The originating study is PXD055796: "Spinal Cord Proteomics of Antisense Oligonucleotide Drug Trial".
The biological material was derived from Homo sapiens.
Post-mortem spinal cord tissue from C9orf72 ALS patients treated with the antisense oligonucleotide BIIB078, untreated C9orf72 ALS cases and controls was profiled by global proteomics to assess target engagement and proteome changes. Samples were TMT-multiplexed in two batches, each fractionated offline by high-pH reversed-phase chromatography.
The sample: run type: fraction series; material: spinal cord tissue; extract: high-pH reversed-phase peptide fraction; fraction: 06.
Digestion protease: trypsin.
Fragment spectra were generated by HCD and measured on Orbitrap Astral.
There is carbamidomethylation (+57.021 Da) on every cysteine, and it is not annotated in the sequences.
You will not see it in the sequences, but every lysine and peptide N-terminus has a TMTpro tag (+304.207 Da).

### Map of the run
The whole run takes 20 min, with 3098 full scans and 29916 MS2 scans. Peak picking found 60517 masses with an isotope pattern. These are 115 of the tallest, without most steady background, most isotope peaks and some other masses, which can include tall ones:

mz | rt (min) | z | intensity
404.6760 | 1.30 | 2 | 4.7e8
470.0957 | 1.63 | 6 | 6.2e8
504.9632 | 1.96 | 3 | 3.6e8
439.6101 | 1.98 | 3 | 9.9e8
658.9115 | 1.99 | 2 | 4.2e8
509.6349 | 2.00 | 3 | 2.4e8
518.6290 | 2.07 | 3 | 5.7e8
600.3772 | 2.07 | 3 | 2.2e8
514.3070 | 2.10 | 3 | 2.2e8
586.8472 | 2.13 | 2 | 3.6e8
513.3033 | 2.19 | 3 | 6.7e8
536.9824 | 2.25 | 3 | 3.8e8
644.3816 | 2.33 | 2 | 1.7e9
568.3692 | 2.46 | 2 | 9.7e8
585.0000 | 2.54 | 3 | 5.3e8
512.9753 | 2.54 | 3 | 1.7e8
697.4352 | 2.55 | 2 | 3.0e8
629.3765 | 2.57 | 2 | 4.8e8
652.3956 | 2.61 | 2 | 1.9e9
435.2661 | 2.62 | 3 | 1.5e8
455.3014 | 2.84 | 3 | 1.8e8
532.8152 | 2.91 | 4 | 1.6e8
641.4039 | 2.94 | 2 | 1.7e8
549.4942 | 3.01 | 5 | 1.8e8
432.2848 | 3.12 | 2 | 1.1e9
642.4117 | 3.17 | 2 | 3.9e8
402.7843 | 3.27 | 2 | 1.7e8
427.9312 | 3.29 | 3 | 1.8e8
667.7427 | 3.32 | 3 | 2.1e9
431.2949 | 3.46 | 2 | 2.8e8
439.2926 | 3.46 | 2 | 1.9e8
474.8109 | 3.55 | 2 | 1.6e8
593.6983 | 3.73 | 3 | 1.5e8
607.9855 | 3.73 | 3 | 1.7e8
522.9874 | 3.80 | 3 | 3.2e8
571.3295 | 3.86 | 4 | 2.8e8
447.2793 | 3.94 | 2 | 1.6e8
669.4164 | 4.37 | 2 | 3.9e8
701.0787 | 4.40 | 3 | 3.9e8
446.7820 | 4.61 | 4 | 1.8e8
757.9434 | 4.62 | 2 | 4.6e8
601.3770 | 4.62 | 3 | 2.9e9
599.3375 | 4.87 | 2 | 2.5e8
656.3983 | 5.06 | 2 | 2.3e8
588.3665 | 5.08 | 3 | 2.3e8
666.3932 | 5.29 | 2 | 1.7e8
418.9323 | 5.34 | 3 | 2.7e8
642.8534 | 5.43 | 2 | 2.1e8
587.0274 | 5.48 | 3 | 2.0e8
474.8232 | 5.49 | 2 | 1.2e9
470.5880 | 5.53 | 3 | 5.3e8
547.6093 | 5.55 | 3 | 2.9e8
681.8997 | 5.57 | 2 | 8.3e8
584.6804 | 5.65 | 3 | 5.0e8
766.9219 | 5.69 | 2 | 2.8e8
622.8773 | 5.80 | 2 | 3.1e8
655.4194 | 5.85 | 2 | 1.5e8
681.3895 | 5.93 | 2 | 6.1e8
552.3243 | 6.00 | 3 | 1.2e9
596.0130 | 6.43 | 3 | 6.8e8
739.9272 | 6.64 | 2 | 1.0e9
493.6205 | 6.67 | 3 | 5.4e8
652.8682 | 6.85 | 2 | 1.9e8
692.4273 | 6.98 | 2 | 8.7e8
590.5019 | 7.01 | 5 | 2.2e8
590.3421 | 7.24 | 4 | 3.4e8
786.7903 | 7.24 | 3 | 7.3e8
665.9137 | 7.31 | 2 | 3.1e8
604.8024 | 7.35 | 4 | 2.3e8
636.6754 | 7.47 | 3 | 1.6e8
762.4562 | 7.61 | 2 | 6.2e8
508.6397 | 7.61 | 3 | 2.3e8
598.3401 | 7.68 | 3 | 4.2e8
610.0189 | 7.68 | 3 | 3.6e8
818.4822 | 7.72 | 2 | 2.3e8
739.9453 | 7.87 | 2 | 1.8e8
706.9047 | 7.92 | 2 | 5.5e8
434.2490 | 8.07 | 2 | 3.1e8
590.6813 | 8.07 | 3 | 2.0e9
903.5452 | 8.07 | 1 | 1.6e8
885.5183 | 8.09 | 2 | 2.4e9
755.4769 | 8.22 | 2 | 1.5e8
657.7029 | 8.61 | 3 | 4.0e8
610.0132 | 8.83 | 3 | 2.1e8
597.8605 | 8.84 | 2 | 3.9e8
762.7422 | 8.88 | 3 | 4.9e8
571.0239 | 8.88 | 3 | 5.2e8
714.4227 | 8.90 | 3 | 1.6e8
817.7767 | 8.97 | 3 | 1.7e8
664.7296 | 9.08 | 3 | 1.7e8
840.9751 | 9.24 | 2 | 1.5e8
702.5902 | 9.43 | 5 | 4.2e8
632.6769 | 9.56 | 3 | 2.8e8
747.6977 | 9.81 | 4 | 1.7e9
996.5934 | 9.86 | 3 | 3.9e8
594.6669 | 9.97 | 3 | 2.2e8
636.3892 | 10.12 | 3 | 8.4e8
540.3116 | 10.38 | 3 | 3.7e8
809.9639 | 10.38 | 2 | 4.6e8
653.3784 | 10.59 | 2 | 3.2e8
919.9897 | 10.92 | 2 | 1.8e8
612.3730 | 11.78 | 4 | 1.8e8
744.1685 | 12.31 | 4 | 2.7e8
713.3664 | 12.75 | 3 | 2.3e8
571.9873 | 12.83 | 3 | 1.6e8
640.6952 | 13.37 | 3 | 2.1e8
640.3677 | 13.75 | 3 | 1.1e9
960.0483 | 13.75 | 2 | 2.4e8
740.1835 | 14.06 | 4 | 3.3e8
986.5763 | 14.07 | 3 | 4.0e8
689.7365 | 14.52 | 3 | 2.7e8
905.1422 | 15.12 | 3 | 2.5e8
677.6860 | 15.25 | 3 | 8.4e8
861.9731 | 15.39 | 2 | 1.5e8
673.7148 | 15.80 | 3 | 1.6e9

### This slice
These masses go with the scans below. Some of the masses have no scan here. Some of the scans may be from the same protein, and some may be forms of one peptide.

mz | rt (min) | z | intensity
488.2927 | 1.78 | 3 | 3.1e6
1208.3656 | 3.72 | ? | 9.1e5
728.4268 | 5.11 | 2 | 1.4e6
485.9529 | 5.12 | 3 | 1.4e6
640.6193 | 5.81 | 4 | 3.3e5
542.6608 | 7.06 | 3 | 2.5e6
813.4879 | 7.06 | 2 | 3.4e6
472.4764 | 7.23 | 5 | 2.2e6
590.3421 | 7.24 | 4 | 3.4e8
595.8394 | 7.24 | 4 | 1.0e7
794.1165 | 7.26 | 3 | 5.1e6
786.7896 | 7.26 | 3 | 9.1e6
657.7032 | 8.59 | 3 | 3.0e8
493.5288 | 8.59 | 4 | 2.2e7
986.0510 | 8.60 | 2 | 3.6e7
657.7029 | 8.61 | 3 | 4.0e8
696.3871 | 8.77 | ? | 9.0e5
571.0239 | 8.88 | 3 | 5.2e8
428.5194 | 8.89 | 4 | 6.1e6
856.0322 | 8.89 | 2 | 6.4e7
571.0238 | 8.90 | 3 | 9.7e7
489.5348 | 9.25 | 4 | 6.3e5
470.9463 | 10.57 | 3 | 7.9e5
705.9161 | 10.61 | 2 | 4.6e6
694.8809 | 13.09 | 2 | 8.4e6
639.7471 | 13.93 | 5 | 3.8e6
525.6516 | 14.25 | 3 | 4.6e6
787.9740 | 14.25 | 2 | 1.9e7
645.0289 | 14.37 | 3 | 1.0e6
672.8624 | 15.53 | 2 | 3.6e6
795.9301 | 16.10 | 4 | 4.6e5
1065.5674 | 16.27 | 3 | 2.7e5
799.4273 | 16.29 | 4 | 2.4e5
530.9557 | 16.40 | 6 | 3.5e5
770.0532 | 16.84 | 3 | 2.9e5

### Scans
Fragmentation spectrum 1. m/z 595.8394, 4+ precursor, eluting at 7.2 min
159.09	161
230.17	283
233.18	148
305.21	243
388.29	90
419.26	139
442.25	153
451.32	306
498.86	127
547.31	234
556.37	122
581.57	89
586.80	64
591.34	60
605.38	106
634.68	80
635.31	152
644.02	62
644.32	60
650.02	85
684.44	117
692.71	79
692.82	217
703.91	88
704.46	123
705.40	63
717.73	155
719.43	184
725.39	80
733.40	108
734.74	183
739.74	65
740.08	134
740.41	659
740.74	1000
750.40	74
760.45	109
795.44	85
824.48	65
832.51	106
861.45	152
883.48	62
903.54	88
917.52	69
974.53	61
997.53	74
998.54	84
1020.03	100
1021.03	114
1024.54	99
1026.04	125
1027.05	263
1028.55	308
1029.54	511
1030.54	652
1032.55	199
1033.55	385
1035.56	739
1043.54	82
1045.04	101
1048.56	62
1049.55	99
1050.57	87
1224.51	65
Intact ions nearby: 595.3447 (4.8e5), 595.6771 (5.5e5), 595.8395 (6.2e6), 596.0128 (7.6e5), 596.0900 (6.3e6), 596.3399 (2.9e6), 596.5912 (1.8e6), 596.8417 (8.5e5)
Fragment ions:
W immonium: 159.09
intact tag: 305.21
b1: 419.26
y1: 451.32
y3++: 498.86
b2: 547.31
y4++: 556.37
parent-H2O++++: 591.34
y7++: 703.91
a3: 705.40
b3: 733.40
y8++: 760.45
y9++: 824.48
b4: 861.45
y10++: 917.52
b5: 974.53
Interpretation: NQWQLSADDLKK plus a sodium ion in place of a proton (+21.982 Da), site not determined
Estimated probability: 90%
Close rivals: -
Protein: 2',3'-cyclic-nucleotide 3'-phosphodiesterase (CNP, P09543)

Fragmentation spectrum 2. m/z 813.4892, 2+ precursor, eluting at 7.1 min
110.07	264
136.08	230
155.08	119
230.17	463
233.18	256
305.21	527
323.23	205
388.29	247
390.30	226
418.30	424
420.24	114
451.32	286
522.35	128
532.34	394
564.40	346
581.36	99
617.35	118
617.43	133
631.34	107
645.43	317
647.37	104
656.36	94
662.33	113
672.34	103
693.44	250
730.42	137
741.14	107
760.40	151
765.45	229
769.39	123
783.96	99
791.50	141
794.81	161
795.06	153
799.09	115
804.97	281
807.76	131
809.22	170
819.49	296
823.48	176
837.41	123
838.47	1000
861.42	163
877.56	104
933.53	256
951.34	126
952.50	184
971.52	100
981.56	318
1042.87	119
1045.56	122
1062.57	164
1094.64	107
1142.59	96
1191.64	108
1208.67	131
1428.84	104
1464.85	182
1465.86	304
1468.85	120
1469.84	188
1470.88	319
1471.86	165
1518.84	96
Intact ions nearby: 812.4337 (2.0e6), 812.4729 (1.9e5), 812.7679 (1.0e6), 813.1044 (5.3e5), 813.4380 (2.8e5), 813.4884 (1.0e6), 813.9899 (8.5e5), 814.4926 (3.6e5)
Fragment ions:
intact tag: 305.21
a1: 390.30
b1: 418.30
y1: 451.32
b2: 532.34
y2: 564.40
a3: 617.43
b3: 645.43
y3: 693.44
parent-NH3++: 804.97
b5: 819.49
b6: 933.53
y6: 981.56
b7: 1062.57
y7: 1094.64
y8-NH3: 1191.64
y8: 1208.67
Interpretation: LNLSSNELK
Estimated probability: 99%
Close rivals: -
Protein: Leucine-rich repeat-containing protein 40 (LRRC40, Q9H9A6)

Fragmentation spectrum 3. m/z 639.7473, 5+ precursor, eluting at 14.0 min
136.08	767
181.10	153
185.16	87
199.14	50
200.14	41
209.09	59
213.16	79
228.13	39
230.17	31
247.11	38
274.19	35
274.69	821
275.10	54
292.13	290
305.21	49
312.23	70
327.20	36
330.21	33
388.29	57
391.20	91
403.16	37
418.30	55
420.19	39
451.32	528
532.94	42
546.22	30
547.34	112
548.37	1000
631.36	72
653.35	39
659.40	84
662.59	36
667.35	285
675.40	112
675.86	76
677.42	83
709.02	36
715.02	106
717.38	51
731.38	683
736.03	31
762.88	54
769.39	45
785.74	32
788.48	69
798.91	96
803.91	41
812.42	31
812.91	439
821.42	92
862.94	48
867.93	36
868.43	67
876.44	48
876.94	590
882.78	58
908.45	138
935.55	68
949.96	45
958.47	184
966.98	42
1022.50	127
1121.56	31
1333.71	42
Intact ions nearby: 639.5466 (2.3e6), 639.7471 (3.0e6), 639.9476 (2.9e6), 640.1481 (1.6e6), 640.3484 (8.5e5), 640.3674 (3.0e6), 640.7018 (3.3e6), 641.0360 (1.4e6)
Fragment ions:
Y immonium: 136.08
internal VL-CO: 185.16
internal VV: 199.14
internal QV-CO: 200.14
internal VL: 213.16
internal QV: 228.13
y2++: 274.69
internal QY: 292.13
intact tag: 305.21
internal VVL: 312.23
internal QVV: 327.20
y3-H2O++: 330.21
internal YQV: 391.20
b1: 418.30
internal QYQ: 420.19
y1: 451.32
b2: 547.34
y2: 548.37
y3-H2O: 659.40
b3: 675.40
y3: 677.42
b4: 788.48
b5: 935.55
y16-H2O++: 1121.56
Interpretation: LEQLFEM(ox)ADQYQYQVVLVEPK
Estimated probability: 90%
Close rivals: -
Protein: 2',3'-cyclic-nucleotide 3'-phosphodiesterase (CNP, P09543)

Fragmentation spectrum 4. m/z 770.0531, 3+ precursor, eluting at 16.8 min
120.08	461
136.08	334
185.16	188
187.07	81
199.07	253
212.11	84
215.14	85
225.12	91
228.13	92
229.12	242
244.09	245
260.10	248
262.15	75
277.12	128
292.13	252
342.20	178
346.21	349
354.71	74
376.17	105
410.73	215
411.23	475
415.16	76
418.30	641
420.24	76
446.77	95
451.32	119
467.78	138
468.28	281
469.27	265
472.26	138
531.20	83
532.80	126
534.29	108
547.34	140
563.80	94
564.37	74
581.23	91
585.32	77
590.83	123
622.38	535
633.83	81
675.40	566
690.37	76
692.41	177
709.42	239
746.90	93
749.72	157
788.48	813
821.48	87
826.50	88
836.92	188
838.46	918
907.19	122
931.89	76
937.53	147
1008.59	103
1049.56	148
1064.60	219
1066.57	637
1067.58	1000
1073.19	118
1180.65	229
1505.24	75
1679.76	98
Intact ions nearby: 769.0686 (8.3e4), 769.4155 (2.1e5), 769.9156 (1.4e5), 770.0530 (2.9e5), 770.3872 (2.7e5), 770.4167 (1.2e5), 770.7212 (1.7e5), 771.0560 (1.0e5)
Compared with scan 3, the neutral mass is about 886.56 Da lighter. Shared peaks include that scan's b1, b2, b3 and b4.
Fragment ions:
F immonium: 120.08
Y immonium: 136.08
b1: 418.30
b2: 547.34
b3: 675.40
b4: 788.48
b6: 1064.60
Interpretation: LEQLFEMADQYQYQVV
Estimated probability: 80%
Close rivals: -
Protein: 2',3'-cyclic-nucleotide 3'-phosphodiesterase (CNP, P09543), if the peptide is right

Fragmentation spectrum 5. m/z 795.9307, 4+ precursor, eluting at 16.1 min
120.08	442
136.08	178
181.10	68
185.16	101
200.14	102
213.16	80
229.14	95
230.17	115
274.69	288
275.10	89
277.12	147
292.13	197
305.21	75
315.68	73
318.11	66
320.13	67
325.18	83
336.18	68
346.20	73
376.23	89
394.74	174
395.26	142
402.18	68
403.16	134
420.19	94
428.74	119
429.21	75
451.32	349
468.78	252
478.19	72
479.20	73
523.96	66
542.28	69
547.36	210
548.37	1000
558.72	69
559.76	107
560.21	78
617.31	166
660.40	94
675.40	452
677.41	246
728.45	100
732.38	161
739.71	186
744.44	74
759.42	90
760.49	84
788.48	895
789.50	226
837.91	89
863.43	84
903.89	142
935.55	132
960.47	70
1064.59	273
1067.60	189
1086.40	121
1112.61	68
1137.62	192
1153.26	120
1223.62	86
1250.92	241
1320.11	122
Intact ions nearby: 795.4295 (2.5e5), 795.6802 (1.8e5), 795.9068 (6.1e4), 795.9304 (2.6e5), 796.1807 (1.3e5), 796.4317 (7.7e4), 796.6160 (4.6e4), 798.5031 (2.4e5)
Fragment ions:
F immonium: 120.08
Y immonium: 136.08
internal VL-CO: 185.16
internal VL: 213.16
y2++: 274.69
internal FE: 277.12
internal QY: 292.13
intact tag: 305.21
internal MAD: 318.11
internal QYQ: 420.19
y1: 451.32
internal ADQY: 478.19
internal FEMA: 479.20
y2: 548.37
b3: 675.40
y3: 677.41
b4: 788.48
b5: 935.55
b6: 1064.59
Interpretation: LEQLFEMADQYQYQVVLVEPK selected as M+2
Estimated probability: 90%
Close rivals: -
Protein: 2',3'-cyclic-nucleotide 3'-phosphodiesterase (CNP, P09543)

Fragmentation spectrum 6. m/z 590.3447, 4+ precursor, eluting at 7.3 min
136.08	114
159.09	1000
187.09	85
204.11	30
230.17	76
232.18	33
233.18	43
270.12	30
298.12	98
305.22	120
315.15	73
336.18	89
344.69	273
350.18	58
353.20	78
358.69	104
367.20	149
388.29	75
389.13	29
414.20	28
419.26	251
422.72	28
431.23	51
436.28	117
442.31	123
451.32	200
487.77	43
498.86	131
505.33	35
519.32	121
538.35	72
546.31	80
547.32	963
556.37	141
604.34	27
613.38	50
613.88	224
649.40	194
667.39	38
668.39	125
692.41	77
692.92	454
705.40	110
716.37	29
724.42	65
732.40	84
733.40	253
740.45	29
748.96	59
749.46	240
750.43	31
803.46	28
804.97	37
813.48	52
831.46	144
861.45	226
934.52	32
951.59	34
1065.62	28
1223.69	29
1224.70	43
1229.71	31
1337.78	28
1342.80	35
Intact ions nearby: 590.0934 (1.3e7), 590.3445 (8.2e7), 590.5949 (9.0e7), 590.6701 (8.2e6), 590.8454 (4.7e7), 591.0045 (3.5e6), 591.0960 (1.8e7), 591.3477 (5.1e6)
Compared with scan 1, this peptide measures about 21.98 Da lighter. The peaks in common include that scan's b1, b2, b3, b4, y1, y3++ and y4++. Moved by the same mass, divided by the ion's charge: scan 1's y7++ to 692.92, y8++ to 749.46, y9++ to 813.48.
Fragment ions:
W immonium: 159.09
intact tag: 305.22
internal QW: 315.15
internal SADD: 389.13
b1: 419.26
y2++: 442.31
y1: 451.32
y3++: 498.86
a2: 519.32
b2: 547.32
y4++: 556.37
y5++: 613.88
y6++: 649.40
y7++: 692.92
a3: 705.40
b3-NH3: 716.37
b3: 733.40
y8-H2O++: 740.45
y8++: 749.46
y9-NH3++: 804.97
y9++: 813.48
b4: 861.45
Interpretation: NQWQLSADDLKK
Estimated probability: 99%
Close rivals: -
Protein: 2',3'-cyclic-nucleotide 3'-phosphodiesterase (CNP, P09543)
Likely also present: SIYYITGESK (3+, m/z 590.34): b2 505.33, y2 538.35, y3 667.39, b3 668.39, y4 724.42, b4 831.46

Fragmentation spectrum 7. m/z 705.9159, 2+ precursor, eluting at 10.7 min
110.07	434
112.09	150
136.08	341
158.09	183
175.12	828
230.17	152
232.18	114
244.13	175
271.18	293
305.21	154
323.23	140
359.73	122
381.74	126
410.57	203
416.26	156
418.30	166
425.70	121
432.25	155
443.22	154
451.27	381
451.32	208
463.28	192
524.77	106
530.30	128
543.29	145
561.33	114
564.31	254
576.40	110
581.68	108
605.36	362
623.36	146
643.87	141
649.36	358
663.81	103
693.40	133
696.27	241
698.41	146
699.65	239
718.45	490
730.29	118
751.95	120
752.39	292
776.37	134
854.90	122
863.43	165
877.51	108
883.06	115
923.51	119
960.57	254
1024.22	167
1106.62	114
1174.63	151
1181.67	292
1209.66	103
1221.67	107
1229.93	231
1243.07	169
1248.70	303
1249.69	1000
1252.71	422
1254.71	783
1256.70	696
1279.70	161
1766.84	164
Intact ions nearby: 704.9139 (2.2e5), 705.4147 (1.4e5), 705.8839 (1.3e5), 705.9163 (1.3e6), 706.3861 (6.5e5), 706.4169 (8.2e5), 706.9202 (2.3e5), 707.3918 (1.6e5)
Fragment ions:
R-NH3 immonium: 112.09
Y immonium: 136.08
y1-NH3: 158.09
y1: 175.12
internal TAA: 244.13
y2-NH3: 271.18
intact tag: 305.21
y3: 451.27
b2: 463.28
b4: 605.36
y5: 693.40
b5: 718.45
y7: 877.51
b7: 960.57
Interpretation: GTAAILEYLR
Estimated probability: 99%
Close rivals: -
Protein: Leucine-rich repeat-containing protein 40 (LRRC40, Q9H9A6)

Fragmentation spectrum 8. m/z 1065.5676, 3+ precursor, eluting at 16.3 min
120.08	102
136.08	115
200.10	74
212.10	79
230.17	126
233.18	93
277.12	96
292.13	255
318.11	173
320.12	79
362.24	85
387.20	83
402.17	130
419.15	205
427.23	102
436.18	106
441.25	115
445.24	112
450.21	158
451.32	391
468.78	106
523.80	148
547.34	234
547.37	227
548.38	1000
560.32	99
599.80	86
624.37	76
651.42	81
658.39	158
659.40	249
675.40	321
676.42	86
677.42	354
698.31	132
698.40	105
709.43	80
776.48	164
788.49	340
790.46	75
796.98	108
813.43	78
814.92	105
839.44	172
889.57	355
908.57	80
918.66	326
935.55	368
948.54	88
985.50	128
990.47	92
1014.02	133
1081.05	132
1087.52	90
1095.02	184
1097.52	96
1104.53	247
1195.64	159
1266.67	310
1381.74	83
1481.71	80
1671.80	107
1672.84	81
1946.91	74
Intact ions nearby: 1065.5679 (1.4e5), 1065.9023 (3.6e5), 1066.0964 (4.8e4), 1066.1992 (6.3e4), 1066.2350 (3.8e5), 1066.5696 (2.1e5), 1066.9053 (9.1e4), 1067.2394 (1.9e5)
Same neutral mass as scan 3, at another charge, but 2 min later. The peaks in common include scan 3's b2, b3, b4, b5, y1, y2 and y3.
Fragment ions:
F immonium: 120.08
Y immonium: 136.08
internal FE: 277.12
y1: 451.32
b2: 547.34
y2: 548.38
y3-H2O: 659.40
b3: 675.40
y3: 677.42
y4: 776.48
b4: 788.49
y5: 889.57
b5: 935.55
b11-NH3: 1671.80
Interpretation: LEQLFEM(ox)ADQYQYQVVLVEPK
Estimated probability: 90%
Close rivals: -
Protein: 2',3'-cyclic-nucleotide 3'-phosphodiesterase (CNP, P09543)

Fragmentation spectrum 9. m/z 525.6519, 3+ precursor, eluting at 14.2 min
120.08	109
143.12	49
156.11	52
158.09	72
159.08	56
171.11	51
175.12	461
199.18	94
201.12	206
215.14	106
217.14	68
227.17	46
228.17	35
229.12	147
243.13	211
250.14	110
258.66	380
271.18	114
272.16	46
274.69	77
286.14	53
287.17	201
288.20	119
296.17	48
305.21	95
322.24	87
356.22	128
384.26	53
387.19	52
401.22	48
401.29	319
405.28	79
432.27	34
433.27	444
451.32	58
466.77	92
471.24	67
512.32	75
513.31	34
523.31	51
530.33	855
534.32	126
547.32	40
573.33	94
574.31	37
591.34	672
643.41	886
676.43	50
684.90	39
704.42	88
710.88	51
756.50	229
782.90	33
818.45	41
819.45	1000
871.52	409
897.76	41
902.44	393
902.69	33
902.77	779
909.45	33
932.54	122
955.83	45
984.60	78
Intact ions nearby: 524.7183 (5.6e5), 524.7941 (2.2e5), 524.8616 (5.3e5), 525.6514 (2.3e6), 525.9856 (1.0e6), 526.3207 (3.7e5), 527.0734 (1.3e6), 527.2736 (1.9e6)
Fragment ions:
internal GL-CO: 143.12
y1-NH3: 158.09
internal TG: 159.08
internal GL: 171.11
y1: 175.12
internal LL-CO: 199.18
internal LD-CO: 201.12
internal LE-CO: 215.14
internal LL: 227.17
internal LD: 229.12
internal LE: 243.13
y2-NH3: 271.18
internal TGL: 272.16
internal GLD: 286.14
y2: 288.20
intact tag: 305.21
internal LLE: 356.22
y3-NH3: 384.26
internal TGLD: 387.19
y3: 401.29
a1: 405.28
b1: 433.27
internal DLLE: 471.24
y4-H2O: 512.32
y4-NH3: 513.31
y4: 530.33
b2: 534.32
b3-H2O: 573.33
b3-NH3: 574.31
b3: 591.34
y5: 643.41
a4: 676.43
b4: 704.42
y6: 756.50
b5: 819.45
y7: 871.52
b6: 932.54
y8: 984.60
Interpretation: QTGLDLLEILR
Estimated probability: 99%
Close rivals: -
Protein: 2',3'-cyclic-nucleotide 3'-phosphodiesterase (CNP, P09543)

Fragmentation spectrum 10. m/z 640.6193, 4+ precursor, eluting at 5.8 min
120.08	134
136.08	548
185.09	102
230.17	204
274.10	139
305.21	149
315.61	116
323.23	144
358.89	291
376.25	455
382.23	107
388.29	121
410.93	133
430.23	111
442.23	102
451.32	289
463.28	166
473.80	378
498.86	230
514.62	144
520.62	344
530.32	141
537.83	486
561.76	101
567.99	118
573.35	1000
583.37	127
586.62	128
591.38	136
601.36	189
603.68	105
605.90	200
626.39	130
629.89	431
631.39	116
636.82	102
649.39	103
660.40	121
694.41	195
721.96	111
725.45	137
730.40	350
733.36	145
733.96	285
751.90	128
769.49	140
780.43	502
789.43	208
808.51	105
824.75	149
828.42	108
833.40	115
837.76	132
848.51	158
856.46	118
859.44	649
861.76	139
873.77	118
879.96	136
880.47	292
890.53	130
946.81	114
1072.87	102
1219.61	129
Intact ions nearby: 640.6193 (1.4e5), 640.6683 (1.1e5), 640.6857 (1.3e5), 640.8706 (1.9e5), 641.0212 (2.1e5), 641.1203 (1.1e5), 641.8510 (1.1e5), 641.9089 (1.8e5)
Fragment ions:
Y immonium: 136.08
intact tag: 305.21
b1: 376.25
y1: 451.32
y3++: 498.86
b3: 530.32
b4: 601.36
y5++: 605.90
y7-NH3++: 725.45
b5: 730.40
y7++: 733.96
y8++: 769.49
b6: 859.44
Interpretation: APGAEEYAQQDVLKK
Estimated probability: 99%
Close rivals: -
Protein: 2',3'-cyclic-nucleotide 3'-phosphodiesterase (CNP, P09543)

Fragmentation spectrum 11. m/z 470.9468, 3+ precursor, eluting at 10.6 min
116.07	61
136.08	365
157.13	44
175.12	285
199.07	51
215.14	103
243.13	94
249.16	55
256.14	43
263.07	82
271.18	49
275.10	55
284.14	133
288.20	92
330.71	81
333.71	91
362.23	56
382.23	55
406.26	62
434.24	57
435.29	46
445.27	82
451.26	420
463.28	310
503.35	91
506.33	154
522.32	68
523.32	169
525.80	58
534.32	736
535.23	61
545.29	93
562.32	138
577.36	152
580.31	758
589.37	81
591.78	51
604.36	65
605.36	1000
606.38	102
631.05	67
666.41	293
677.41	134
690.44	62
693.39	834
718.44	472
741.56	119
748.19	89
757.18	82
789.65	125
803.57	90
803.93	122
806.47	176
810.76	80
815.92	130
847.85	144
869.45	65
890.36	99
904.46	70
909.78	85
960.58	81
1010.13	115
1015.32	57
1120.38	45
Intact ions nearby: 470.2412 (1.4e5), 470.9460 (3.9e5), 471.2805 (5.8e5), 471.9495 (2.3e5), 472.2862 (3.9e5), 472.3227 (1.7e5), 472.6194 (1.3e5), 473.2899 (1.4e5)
The same neutral mass as scan 7, at another charge and at about the same time. Recurring here: that scan's b2, b4, b5, y1, y3 and y5.
Fragment ions:
Y immonium: 136.08
y1: 175.12
internal LE-CO: 215.14
internal LE: 243.13
y2-NH3: 271.18
y2: 288.20
b1: 362.23
y3-NH3: 434.24
a2: 435.29
b2-H2O: 445.27
y3: 451.26
b2: 463.28
a3: 506.33
b3: 534.32
a4: 577.36
y4: 580.31
b4: 605.36
a5: 690.44
y5: 693.39
b5: 718.44
y6: 806.47
Interpretation: GTAAILEYLR
Estimated probability: 99%
Close rivals: -
Protein: Leucine-rich repeat-containing protein 40 (LRRC40, Q9H9A6)

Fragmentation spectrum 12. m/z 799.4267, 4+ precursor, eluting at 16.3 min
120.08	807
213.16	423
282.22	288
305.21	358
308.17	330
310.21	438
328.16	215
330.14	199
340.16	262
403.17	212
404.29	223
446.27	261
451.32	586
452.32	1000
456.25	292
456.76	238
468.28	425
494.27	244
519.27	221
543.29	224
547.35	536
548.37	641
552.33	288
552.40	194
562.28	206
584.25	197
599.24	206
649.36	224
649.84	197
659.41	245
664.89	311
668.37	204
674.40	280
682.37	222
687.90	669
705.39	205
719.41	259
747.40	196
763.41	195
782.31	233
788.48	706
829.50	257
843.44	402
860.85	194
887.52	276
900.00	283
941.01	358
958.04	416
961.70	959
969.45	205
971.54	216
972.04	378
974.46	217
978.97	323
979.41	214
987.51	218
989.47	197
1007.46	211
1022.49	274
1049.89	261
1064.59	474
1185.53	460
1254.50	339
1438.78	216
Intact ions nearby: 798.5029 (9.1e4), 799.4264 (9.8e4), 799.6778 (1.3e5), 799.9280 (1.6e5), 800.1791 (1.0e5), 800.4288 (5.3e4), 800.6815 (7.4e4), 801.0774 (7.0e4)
The same neutral mass as scan 8, at another charge and at about the same time. Shared peaks include scan 8's b4, y1 and y2.
Fragment ions:
F immonium: 120.08
intact tag: 305.21
y1: 451.32
y2: 548.37
y3-H2O: 659.41
b4: 788.48
b6: 1064.59
Interpretation: LEQLFEM(ox)ADQYQYQVVLVEPK
Estimated probability: 90%
Close rivals: -
Protein: 2',3'-cyclic-nucleotide 3'-phosphodiesterase (CNP, P09543)

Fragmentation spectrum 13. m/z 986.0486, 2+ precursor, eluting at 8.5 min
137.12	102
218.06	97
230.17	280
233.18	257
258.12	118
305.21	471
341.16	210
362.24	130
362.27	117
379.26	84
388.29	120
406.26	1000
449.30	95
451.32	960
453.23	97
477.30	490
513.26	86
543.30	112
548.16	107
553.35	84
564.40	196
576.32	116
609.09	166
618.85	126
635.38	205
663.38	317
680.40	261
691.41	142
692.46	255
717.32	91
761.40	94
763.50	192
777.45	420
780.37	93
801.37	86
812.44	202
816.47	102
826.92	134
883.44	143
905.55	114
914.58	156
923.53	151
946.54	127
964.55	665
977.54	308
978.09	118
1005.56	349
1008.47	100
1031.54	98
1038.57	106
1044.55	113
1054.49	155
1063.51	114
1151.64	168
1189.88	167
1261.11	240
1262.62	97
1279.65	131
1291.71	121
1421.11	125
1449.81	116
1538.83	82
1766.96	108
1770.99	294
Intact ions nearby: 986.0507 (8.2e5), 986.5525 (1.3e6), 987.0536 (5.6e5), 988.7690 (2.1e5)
Fragment ions:
intact tag: 305.21
b1: 406.26
a2: 449.30
y1: 451.32
b2: 477.30
y2: 564.40
y7++: 576.32
a3: 635.38
b3: 663.38
y3: 692.46
y4: 763.50
y5: 923.53
y7: 1151.64
Interpretation: TAWRLDCAQLK selected as M+1
Estimated probability: 90%
Close rivals: -
Protein: 2',3'-cyclic-nucleotide 3'-phosphodiesterase (CNP, P09543)

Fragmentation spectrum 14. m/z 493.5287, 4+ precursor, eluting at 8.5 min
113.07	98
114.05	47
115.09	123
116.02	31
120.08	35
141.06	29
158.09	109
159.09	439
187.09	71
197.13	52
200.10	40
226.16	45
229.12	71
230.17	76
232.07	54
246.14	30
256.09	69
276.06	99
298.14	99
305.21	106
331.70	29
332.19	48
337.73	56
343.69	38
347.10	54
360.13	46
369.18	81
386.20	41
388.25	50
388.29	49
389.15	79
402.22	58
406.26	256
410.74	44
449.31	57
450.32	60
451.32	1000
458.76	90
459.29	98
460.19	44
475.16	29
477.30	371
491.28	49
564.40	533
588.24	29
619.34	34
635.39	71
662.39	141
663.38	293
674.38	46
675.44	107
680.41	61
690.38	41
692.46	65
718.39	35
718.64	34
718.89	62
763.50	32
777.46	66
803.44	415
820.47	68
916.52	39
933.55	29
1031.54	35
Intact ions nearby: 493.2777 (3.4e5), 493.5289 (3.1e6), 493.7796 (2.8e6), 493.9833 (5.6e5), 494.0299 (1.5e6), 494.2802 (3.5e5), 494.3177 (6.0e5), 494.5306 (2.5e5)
Fragment ions:
W immonium: 159.09
internal AQ: 200.10
internal LD: 229.12
internal CA: 232.07
internal DC: 276.06
intact tag: 305.21
internal DCA: 347.10
internal CAQ: 360.13
internal R(cit)LD: 386.20
internal LDC: 389.15
b4-NH3++: 402.22
b1: 406.26
b4++: 410.74
a2: 449.31
y1: 451.32
b5-NH3++: 458.76
b2-H2O: 459.29
internal LDCA: 460.19
internal DCAQ: 475.16
b2: 477.30
y2: 564.40
a3: 635.39
b3: 663.38
y3-NH3: 675.44
y3: 692.46
y4: 763.50
b4-NH3: 803.44
b4: 820.47
b5-NH3: 916.52
b5: 933.55
b6-NH3: 1031.54
Interpretation: TAWR(cit)LDCAQLK
Estimated probability: 90%
Close rivals: -
Protein: 2',3'-cyclic-nucleotide 3'-phosphodiesterase (CNP, P09543)

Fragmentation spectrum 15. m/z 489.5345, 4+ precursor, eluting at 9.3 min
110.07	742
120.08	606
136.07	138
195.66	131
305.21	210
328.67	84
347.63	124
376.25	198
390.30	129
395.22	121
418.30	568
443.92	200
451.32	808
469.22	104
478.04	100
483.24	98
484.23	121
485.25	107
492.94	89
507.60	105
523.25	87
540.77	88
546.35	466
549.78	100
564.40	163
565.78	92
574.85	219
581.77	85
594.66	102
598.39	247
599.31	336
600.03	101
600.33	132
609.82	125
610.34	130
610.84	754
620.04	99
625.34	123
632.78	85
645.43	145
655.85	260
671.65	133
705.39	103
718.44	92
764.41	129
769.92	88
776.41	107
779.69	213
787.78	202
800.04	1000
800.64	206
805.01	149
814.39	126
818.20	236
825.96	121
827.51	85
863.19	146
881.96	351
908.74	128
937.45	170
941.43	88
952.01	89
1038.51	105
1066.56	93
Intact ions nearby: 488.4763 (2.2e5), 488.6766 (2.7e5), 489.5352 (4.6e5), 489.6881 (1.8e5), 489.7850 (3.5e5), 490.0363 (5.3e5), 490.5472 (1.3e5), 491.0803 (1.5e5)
Fragment ions:
H immonium: 110.07
F immonium: 120.08
intact tag: 305.21
a1: 390.30
b1: 418.30
y1: 451.32
y5++: 485.25
y6-H2O++: 540.77
b2: 546.35
y6++: 549.78
y2: 598.39
y7++: 599.31
b3: 645.43
y8++: 655.85
y9++: 705.39
Interpretation: IQVLVEPDHFK plus a sodium ion in place of a proton (+21.982 Da), site not determined
Estimated probability: 90%
Close rivals: -
Protein: Galectin-3 (LGALS3, P17931)

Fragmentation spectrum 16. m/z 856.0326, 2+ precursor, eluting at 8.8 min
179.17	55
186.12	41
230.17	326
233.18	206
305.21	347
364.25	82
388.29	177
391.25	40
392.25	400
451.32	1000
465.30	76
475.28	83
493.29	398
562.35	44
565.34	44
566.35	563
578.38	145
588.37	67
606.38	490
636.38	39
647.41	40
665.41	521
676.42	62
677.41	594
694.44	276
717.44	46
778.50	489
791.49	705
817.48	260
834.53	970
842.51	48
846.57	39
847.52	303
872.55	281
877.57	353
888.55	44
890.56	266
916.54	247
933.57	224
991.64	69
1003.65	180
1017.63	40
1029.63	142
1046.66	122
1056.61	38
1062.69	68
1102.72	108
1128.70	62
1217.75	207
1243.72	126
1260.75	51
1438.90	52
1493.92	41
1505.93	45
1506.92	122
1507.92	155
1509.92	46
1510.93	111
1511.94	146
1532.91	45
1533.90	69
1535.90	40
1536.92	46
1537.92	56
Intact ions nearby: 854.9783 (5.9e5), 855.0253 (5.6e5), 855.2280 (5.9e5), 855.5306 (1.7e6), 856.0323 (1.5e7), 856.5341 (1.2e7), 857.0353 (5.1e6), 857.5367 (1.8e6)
Fragment ions:
intact tag: 305.21
a1: 364.25
b1: 392.25
y1: 451.32
b2-H2O: 475.28
b2: 493.29
y2: 566.35
a3: 578.38
b3-H2O: 588.37
b3: 606.38
y3-H2O: 647.41
y3: 665.41
b4: 677.41
y4: 778.50
b5-NH3: 817.48
parent-NH3++: 847.52
y5: 877.57
b6-NH3: 916.54
b6: 933.57
y6-NH3: 1017.63
b7-NH3: 1029.63
b7: 1046.66
b8-NH3: 1128.70
b9-NH3: 1243.72
b9: 1260.75
Interpretation: STLAR(cit)VIVDK
Estimated probability: 90%
Close rivals: -
Protein: 2',3'-cyclic-nucleotide 3'-phosphodiesterase (CNP, P09543)

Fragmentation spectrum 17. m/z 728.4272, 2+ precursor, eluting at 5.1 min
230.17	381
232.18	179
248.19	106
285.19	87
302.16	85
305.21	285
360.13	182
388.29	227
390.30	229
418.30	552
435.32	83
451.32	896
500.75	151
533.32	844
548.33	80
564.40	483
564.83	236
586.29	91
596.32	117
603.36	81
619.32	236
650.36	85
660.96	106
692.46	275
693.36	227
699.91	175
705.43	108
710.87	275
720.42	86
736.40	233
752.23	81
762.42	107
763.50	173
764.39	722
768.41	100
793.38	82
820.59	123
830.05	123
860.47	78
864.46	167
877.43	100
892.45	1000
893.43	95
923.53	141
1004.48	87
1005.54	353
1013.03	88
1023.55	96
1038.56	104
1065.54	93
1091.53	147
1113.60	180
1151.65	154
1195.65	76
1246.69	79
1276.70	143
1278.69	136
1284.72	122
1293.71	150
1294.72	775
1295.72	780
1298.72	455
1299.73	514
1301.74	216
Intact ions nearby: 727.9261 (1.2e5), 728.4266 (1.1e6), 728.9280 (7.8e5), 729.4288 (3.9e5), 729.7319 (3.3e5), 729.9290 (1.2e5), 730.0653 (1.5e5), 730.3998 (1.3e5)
Relative to scan 14, this peptide measures about 515.25 Da lighter. Shared peaks include that scan's y1, y2, y3 and y4. Moved by the same mass: scan 14's b5 to 418.30 (b1 here).
Fragment ions:
intact tag: 305.21
internal CAQ: 360.13
a1: 390.30
b1: 418.30
y1: 451.32
b2: 533.32
y2: 564.40
y3: 692.46
b3: 693.36
a4: 736.40
y4: 763.50
b4: 764.39
a5: 864.46
b5: 892.45
y5: 923.53
b6: 1005.54
y6: 1038.56
Interpretation: LDCAQLK
Estimated probability: 99%
Close rivals: -
Protein: 2',3'-cyclic-nucleotide 3'-phosphodiesterase (CNP, P09543)

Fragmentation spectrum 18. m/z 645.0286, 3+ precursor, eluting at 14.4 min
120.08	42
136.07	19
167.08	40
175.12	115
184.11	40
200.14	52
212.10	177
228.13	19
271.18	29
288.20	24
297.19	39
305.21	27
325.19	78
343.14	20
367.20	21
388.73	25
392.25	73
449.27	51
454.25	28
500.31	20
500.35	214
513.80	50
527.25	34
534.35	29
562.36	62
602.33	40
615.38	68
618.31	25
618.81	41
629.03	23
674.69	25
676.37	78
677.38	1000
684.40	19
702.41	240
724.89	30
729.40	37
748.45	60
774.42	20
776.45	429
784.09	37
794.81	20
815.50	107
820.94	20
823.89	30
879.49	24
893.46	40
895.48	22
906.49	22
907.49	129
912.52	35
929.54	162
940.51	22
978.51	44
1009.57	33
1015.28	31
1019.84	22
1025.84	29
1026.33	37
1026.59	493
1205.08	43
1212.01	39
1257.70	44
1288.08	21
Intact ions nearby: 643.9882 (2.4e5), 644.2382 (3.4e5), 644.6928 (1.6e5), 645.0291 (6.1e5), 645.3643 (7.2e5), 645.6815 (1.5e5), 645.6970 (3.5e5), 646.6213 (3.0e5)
Fragment ions:
y1: 175.12
internal PN-CO: 184.11
internal NI-CO: 200.14
internal PN: 212.10
internal NI: 228.13
y2-NH3: 271.18
y2: 288.20
intact tag: 305.21
internal PNI: 325.19
internal MPN: 343.14
b1: 392.25
b2: 449.27
y4: 500.35
y9++: 513.80
internal PNISD: 527.25
a3: 534.35
b3: 562.36
y5: 615.38
b4: 677.38
y6-H2O: 684.40
y6: 702.41
a5: 748.45
b5: 776.45
y7: 815.50
a6: 879.49
b6: 907.49
y8-NH3: 912.52
y8: 929.54
y9-NH3: 1009.57
y9: 1026.59
Interpretation: SGLDVMPNISDVLLR
Estimated probability: 99%
Close rivals: -
Protein: Inositol 1,4,5-triphosphate receptor associated 1 (IRAG1, Q9Y6F6)

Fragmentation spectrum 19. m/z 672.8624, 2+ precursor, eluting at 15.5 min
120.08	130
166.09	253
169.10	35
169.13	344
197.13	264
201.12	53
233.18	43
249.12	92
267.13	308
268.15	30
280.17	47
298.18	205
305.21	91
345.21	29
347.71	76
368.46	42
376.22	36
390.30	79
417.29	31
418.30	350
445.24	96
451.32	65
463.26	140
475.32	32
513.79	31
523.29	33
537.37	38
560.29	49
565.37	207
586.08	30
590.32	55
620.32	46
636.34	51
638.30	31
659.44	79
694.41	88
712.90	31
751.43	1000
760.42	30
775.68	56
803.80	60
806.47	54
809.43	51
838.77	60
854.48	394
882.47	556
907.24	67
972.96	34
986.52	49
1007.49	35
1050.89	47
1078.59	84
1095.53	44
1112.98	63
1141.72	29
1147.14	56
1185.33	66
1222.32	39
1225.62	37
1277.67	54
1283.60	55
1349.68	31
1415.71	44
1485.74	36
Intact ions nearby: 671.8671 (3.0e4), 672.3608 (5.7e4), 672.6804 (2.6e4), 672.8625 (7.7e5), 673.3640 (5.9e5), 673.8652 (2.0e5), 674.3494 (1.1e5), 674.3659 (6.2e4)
Fragment ions:
F immonium: 120.08
internal PV-CO: 169.13
internal PV: 197.13
y2-H2O: 249.12
y2: 267.13
intact tag: 305.21
a1: 390.30
b1: 418.30
y4-H2O: 445.24
y4: 463.26
a2: 537.37
b2: 565.37
b3: 694.41
b4: 751.43
a5: 854.48
b5: 882.47
b7: 1078.59
Interpretation: IFEGMPVFT
Estimated probability: 45%
Close rivals: IFEMGPVFT 30%

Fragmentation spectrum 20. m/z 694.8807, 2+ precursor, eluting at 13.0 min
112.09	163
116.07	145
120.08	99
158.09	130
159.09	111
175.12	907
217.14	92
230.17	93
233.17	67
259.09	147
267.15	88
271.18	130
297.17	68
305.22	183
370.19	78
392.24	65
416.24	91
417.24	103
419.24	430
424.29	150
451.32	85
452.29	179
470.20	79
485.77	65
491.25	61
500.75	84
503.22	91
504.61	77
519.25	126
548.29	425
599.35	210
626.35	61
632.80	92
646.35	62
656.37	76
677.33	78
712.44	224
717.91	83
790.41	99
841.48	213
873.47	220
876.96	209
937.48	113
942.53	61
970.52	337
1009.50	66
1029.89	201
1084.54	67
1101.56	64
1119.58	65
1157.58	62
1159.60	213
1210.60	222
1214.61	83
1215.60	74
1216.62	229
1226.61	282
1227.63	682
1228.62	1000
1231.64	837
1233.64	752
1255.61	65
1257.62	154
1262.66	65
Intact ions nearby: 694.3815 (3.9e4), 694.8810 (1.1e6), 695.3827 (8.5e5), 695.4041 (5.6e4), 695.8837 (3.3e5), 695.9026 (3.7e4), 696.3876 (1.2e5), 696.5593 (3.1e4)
Fragment ions:
R-NH3 immonium: 112.09
F immonium: 120.08
y1-NH3: 158.09
y1: 175.12
y2-NH3: 271.18
intact tag: 305.22
y3: 419.24
a1: 424.29
b1: 452.29
internal IEEM: 503.22
internal FIEE: 519.25
y4: 548.29
b2: 599.35
y5: 677.33
b3: 712.44
y6: 790.41
b4: 841.48
y7: 937.48
a5: 942.53
b5: 970.52
b6: 1101.56
Interpretation: FFIEEMIR
Estimated probability: 99%
Close rivals: -
Protein: UDP-glucose 4-epimerase (GALE, Q14376)

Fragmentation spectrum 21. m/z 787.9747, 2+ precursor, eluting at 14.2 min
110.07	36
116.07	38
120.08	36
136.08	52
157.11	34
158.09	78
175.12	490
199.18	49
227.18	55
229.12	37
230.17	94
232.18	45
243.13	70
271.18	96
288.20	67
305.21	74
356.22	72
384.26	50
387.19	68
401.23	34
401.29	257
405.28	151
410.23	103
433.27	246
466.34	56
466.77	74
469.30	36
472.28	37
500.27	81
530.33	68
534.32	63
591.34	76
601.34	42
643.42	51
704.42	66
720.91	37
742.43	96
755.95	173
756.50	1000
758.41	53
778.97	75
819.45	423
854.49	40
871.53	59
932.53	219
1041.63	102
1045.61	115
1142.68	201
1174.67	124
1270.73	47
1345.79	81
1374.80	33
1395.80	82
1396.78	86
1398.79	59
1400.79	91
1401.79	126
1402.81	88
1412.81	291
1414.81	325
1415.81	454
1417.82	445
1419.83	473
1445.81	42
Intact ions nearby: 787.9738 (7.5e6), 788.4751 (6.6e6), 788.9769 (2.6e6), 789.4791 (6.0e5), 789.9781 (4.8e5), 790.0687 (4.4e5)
Same neutral mass as scan 9, at another charge and at about the same time. Shared peaks include scan 9's b6, y1, y2, y3, y4, y5, y6 and y7.
Fragment ions:
y1-H2O: 157.11
y1-NH3: 158.09
y1: 175.12
internal LL-CO: 199.18
internal LL: 227.18
internal LD: 229.12
internal LE: 243.13
y2-NH3: 271.18
y2: 288.20
intact tag: 305.21
internal LLE: 356.22
y3-NH3: 384.26
internal TGLD: 387.19
y3: 401.29
a1: 405.28
b1: 433.27
internal LLEI: 469.30
y4: 530.33
b2: 534.32
b3: 591.34
y5: 643.42
b4: 704.42
y6: 756.50
parent-H2O++: 778.97
b5: 819.45
y7-NH3: 854.49
y7: 871.53
b6: 932.53
y9: 1041.63
b7: 1045.61
y10: 1142.68
b8: 1174.67
b9-NH3: 1270.73
Interpretation: QTGLDLLEILR
Estimated probability: 99%
Close rivals: -
Protein: 2',3'-cyclic-nucleotide 3'-phosphodiesterase (CNP, P09543)

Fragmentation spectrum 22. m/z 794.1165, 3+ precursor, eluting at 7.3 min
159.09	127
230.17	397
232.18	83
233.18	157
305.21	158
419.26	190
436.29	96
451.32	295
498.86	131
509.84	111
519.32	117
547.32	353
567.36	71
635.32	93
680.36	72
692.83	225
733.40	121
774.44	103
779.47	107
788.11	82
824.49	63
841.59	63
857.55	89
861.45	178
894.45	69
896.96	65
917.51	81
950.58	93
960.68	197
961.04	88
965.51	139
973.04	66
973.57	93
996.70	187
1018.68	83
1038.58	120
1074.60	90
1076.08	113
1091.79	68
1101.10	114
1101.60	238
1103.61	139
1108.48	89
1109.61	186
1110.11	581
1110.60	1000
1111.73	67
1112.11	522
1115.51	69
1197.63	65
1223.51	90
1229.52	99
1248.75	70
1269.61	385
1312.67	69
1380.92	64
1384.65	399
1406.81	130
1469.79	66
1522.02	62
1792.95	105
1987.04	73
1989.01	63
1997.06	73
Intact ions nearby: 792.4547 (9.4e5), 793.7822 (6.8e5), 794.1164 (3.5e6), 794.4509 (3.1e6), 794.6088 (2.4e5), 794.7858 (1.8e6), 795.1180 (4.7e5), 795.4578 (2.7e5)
The same neutral mass as scan 1, at another charge and at about the same time. The peaks in common include that scan's b1, b2, b3, b4, y1, y3++, y9++ and y10++.
Fragment ions:
W immonium: 159.09
intact tag: 305.21
b1: 419.26
y1: 451.32
y3++: 498.86
a2: 519.32
b2: 547.32
b3: 733.40
parent-H2O+++: 788.11
y9++: 824.49
b4: 861.45
y10++: 917.51
b11++: 965.51
y11-NH3++: 973.04
y3: 996.70
y4: 1111.73
y5: 1248.75
b8: 1269.61
b9: 1384.65
y7: 1406.81
Interpretation: NQWQLSADDLKK and a sodium ion in place of a proton (+21.982 Da), position not fixed by the fragments
Estimated probability: 90%
Close rivals: -
Protein: 2',3'-cyclic-nucleotide 3'-phosphodiesterase (CNP, P09543)

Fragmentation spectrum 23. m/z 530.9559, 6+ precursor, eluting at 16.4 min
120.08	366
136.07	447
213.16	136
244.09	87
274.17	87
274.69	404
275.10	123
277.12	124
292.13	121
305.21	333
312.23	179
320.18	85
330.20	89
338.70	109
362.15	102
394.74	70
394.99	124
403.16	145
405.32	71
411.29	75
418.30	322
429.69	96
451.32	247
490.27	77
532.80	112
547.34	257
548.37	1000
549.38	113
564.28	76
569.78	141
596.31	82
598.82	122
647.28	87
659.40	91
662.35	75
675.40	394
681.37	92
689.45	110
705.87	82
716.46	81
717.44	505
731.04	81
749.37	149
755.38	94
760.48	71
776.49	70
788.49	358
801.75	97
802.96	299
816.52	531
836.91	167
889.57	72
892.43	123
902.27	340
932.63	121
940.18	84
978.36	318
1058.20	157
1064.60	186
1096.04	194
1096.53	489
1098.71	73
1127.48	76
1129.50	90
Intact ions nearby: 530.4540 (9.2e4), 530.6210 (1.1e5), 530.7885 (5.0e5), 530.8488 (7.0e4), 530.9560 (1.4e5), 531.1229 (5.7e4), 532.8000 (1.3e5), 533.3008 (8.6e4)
Fragment ions:
F immonium: 120.08
Y immonium: 136.07
y2++: 274.69
intact tag: 305.21
y3-H2O++: 330.20
b1: 418.30
y1: 451.32
internal YQVV: 490.27
b2: 547.34
y2: 548.37
y3-H2O: 659.40
b3: 675.40
y4: 776.49
b4: 788.49
y5: 889.57
b6: 1064.60
Interpretation: LEQLFEMADQYQYQVVLVEPK selected as M+2
Estimated probability: 90%
Close rivals: -
Protein: 2',3'-cyclic-nucleotide 3'-phosphodiesterase (CNP, P09543)

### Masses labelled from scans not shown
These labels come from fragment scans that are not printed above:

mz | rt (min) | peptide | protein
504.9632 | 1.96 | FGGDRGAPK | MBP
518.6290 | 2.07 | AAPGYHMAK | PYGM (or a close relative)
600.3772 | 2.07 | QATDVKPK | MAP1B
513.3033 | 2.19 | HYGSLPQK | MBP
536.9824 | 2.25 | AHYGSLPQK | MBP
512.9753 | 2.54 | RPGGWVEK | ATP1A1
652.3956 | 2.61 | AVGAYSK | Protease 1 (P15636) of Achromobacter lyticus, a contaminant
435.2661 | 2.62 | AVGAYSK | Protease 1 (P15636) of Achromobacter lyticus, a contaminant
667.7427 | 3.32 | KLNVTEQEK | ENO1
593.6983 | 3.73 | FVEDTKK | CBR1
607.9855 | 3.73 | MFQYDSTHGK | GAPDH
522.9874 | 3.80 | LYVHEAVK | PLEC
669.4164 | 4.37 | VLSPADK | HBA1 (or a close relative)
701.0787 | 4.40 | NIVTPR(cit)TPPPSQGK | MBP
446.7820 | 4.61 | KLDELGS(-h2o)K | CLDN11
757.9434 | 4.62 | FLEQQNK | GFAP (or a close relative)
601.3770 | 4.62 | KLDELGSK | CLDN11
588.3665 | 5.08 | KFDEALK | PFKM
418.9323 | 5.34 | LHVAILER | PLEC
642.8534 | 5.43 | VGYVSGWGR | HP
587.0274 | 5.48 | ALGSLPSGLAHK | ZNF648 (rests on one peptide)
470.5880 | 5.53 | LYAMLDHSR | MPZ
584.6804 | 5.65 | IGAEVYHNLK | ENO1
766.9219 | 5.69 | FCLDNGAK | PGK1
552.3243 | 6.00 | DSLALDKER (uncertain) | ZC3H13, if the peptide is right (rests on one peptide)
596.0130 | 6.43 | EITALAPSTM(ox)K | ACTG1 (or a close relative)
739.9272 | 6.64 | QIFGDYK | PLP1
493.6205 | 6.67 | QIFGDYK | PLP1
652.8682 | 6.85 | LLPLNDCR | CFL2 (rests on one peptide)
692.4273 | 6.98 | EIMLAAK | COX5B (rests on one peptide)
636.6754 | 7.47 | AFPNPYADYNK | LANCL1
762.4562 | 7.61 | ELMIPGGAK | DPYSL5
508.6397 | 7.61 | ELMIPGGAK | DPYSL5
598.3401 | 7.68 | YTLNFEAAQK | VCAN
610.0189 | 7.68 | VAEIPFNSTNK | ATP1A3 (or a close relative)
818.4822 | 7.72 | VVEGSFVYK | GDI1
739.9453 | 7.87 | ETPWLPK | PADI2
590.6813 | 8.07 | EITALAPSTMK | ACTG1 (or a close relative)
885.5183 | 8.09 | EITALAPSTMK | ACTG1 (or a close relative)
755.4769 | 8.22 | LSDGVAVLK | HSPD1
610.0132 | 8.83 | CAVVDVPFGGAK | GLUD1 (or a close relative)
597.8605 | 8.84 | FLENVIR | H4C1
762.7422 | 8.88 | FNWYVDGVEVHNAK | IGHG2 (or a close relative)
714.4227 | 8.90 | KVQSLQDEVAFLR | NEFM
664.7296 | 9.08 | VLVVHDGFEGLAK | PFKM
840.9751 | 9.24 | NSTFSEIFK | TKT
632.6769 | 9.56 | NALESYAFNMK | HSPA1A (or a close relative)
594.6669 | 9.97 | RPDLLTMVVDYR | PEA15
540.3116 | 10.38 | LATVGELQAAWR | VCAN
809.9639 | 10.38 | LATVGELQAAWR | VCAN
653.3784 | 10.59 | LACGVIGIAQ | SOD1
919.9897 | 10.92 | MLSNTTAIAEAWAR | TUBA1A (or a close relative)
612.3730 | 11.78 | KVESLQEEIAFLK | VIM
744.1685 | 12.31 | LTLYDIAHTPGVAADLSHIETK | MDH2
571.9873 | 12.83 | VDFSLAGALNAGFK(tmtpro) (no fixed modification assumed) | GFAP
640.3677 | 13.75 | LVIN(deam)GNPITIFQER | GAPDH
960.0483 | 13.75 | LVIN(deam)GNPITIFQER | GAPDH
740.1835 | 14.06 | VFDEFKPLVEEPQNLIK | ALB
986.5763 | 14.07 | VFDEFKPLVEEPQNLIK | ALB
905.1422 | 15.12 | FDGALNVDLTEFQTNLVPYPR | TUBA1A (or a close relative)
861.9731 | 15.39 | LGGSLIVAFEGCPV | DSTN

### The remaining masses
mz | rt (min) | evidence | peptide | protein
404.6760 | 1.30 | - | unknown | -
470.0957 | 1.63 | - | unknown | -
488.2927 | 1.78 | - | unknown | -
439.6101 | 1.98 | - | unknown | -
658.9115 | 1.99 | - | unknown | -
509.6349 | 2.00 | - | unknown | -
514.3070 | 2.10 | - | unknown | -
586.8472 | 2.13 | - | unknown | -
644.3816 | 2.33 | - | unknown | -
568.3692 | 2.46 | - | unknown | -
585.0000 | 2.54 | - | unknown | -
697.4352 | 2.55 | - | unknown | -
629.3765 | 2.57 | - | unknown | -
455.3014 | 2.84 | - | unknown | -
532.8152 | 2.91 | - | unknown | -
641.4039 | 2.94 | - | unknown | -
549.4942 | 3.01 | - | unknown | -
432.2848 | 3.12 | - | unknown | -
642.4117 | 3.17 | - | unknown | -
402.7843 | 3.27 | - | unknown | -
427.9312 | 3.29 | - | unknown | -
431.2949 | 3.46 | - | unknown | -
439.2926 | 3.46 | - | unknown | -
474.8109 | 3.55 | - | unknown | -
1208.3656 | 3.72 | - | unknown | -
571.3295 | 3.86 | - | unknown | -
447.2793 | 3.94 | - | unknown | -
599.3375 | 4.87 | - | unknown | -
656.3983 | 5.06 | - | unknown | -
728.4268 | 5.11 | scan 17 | LDCAQLK | CNP
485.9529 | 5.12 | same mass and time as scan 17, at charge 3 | LDCAQLK | CNP
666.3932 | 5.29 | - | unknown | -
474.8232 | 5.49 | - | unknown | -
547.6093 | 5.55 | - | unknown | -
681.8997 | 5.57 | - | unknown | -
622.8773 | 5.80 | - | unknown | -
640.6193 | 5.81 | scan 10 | APGAEEYAQQDVLKK | CNP
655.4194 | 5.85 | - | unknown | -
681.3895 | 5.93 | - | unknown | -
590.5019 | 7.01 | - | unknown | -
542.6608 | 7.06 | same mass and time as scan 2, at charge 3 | LNLSSNELK | LRRC40
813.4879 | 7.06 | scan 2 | LNLSSNELK | LRRC40
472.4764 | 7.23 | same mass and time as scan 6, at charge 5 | NQWQLSADDLKK | CNP
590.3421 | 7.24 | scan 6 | NQWQLSADDLKK | CNP
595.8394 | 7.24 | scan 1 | NQWQLSADDLKK and a sodium ion in place of a proton (+21.982 Da), position not fixed by the fragments | CNP
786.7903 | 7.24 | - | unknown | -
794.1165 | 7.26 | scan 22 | NQWQLSADDLKK + a sodium ion in place of a proton (+21.982 Da) (site open) | CNP
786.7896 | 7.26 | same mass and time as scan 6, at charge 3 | NQWQLSADDLKK | CNP
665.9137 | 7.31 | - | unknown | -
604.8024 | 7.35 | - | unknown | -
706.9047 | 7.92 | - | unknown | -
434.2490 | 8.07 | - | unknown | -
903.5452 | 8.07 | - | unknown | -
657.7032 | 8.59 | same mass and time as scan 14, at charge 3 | TAWR(cit)LDCAQLK | CNP
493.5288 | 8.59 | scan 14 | TAWR(cit)LDCAQLK | CNP
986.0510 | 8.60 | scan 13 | TAWRLDCAQLK selected as M+1 | CNP
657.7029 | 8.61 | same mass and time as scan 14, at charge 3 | TAWR(cit)LDCAQLK | CNP
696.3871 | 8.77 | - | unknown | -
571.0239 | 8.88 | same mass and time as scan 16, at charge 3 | STLAR(cit)VIVDK | CNP
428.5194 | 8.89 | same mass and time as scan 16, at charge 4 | STLAR(cit)VIVDK | CNP
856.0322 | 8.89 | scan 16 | STLAR(cit)VIVDK | CNP
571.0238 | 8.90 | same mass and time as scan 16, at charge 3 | STLAR(cit)VIVDK | CNP
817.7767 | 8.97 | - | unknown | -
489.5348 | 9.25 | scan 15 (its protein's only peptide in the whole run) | IQVLVEPDHFK, carrying a sodium ion in place of a proton (+21.982 Da) at an undetermined site | LGALS3 (rests on one peptide)
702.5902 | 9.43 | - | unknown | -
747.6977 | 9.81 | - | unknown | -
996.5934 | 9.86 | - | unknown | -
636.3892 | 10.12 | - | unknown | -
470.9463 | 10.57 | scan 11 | GTAAILEYLR | LRRC40
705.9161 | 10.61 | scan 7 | GTAAILEYLR | LRRC40
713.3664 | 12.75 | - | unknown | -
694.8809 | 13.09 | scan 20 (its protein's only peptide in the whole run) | FFIEEMIR | GALE (rests on one peptide)
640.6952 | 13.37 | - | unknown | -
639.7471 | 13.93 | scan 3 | LEQLFEM(ox)ADQYQYQVVLVEPK | CNP
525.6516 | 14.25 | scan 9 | QTGLDLLEILR | CNP
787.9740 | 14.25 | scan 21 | QTGLDLLEILR | CNP
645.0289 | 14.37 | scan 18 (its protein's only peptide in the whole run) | SGLDVMPNISDVLLR | IRAG1 (rests on one peptide)
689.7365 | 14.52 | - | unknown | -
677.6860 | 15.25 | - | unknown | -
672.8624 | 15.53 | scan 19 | IFEGMPVFT (only a guess) | -
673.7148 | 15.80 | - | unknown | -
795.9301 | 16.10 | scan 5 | LEQLFEMADQYQYQVVLVEPK selected as M+2 | CNP
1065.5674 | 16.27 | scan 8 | LEQLFEM(ox)ADQYQYQVVLVEPK | CNP
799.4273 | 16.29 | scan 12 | LEQLFEM(ox)ADQYQYQVVLVEPK | CNP
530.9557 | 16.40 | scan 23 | LEQLFEMADQYQYQVVLVEPK selected as M+2 | CNP
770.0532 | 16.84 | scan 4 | LEQLFEMADQYQYQVV (uncertain) | CNP, if the peptide is right

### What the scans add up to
- Scans 1, 3, 5, 6, 8, 9, 10, 12, 13, 14, 16, 17, 21, 22 and 23: 7 peptides of 2',3'-cyclic-nucleotide 3'-phosphodiesterase (CNP, P09543). These scans cover residues 64-73, 131-162, 165-176, 262-276 and 343-353 of its 421 residues. Scan 4 may belong here too.
- Scans 2, 7 and 11: 2 peptides of Leucine-rich repeat-containing protein 40 (LRRC40, Q9H9A6). These scans cover residues 202-210 and 588-597 of its 602 residues.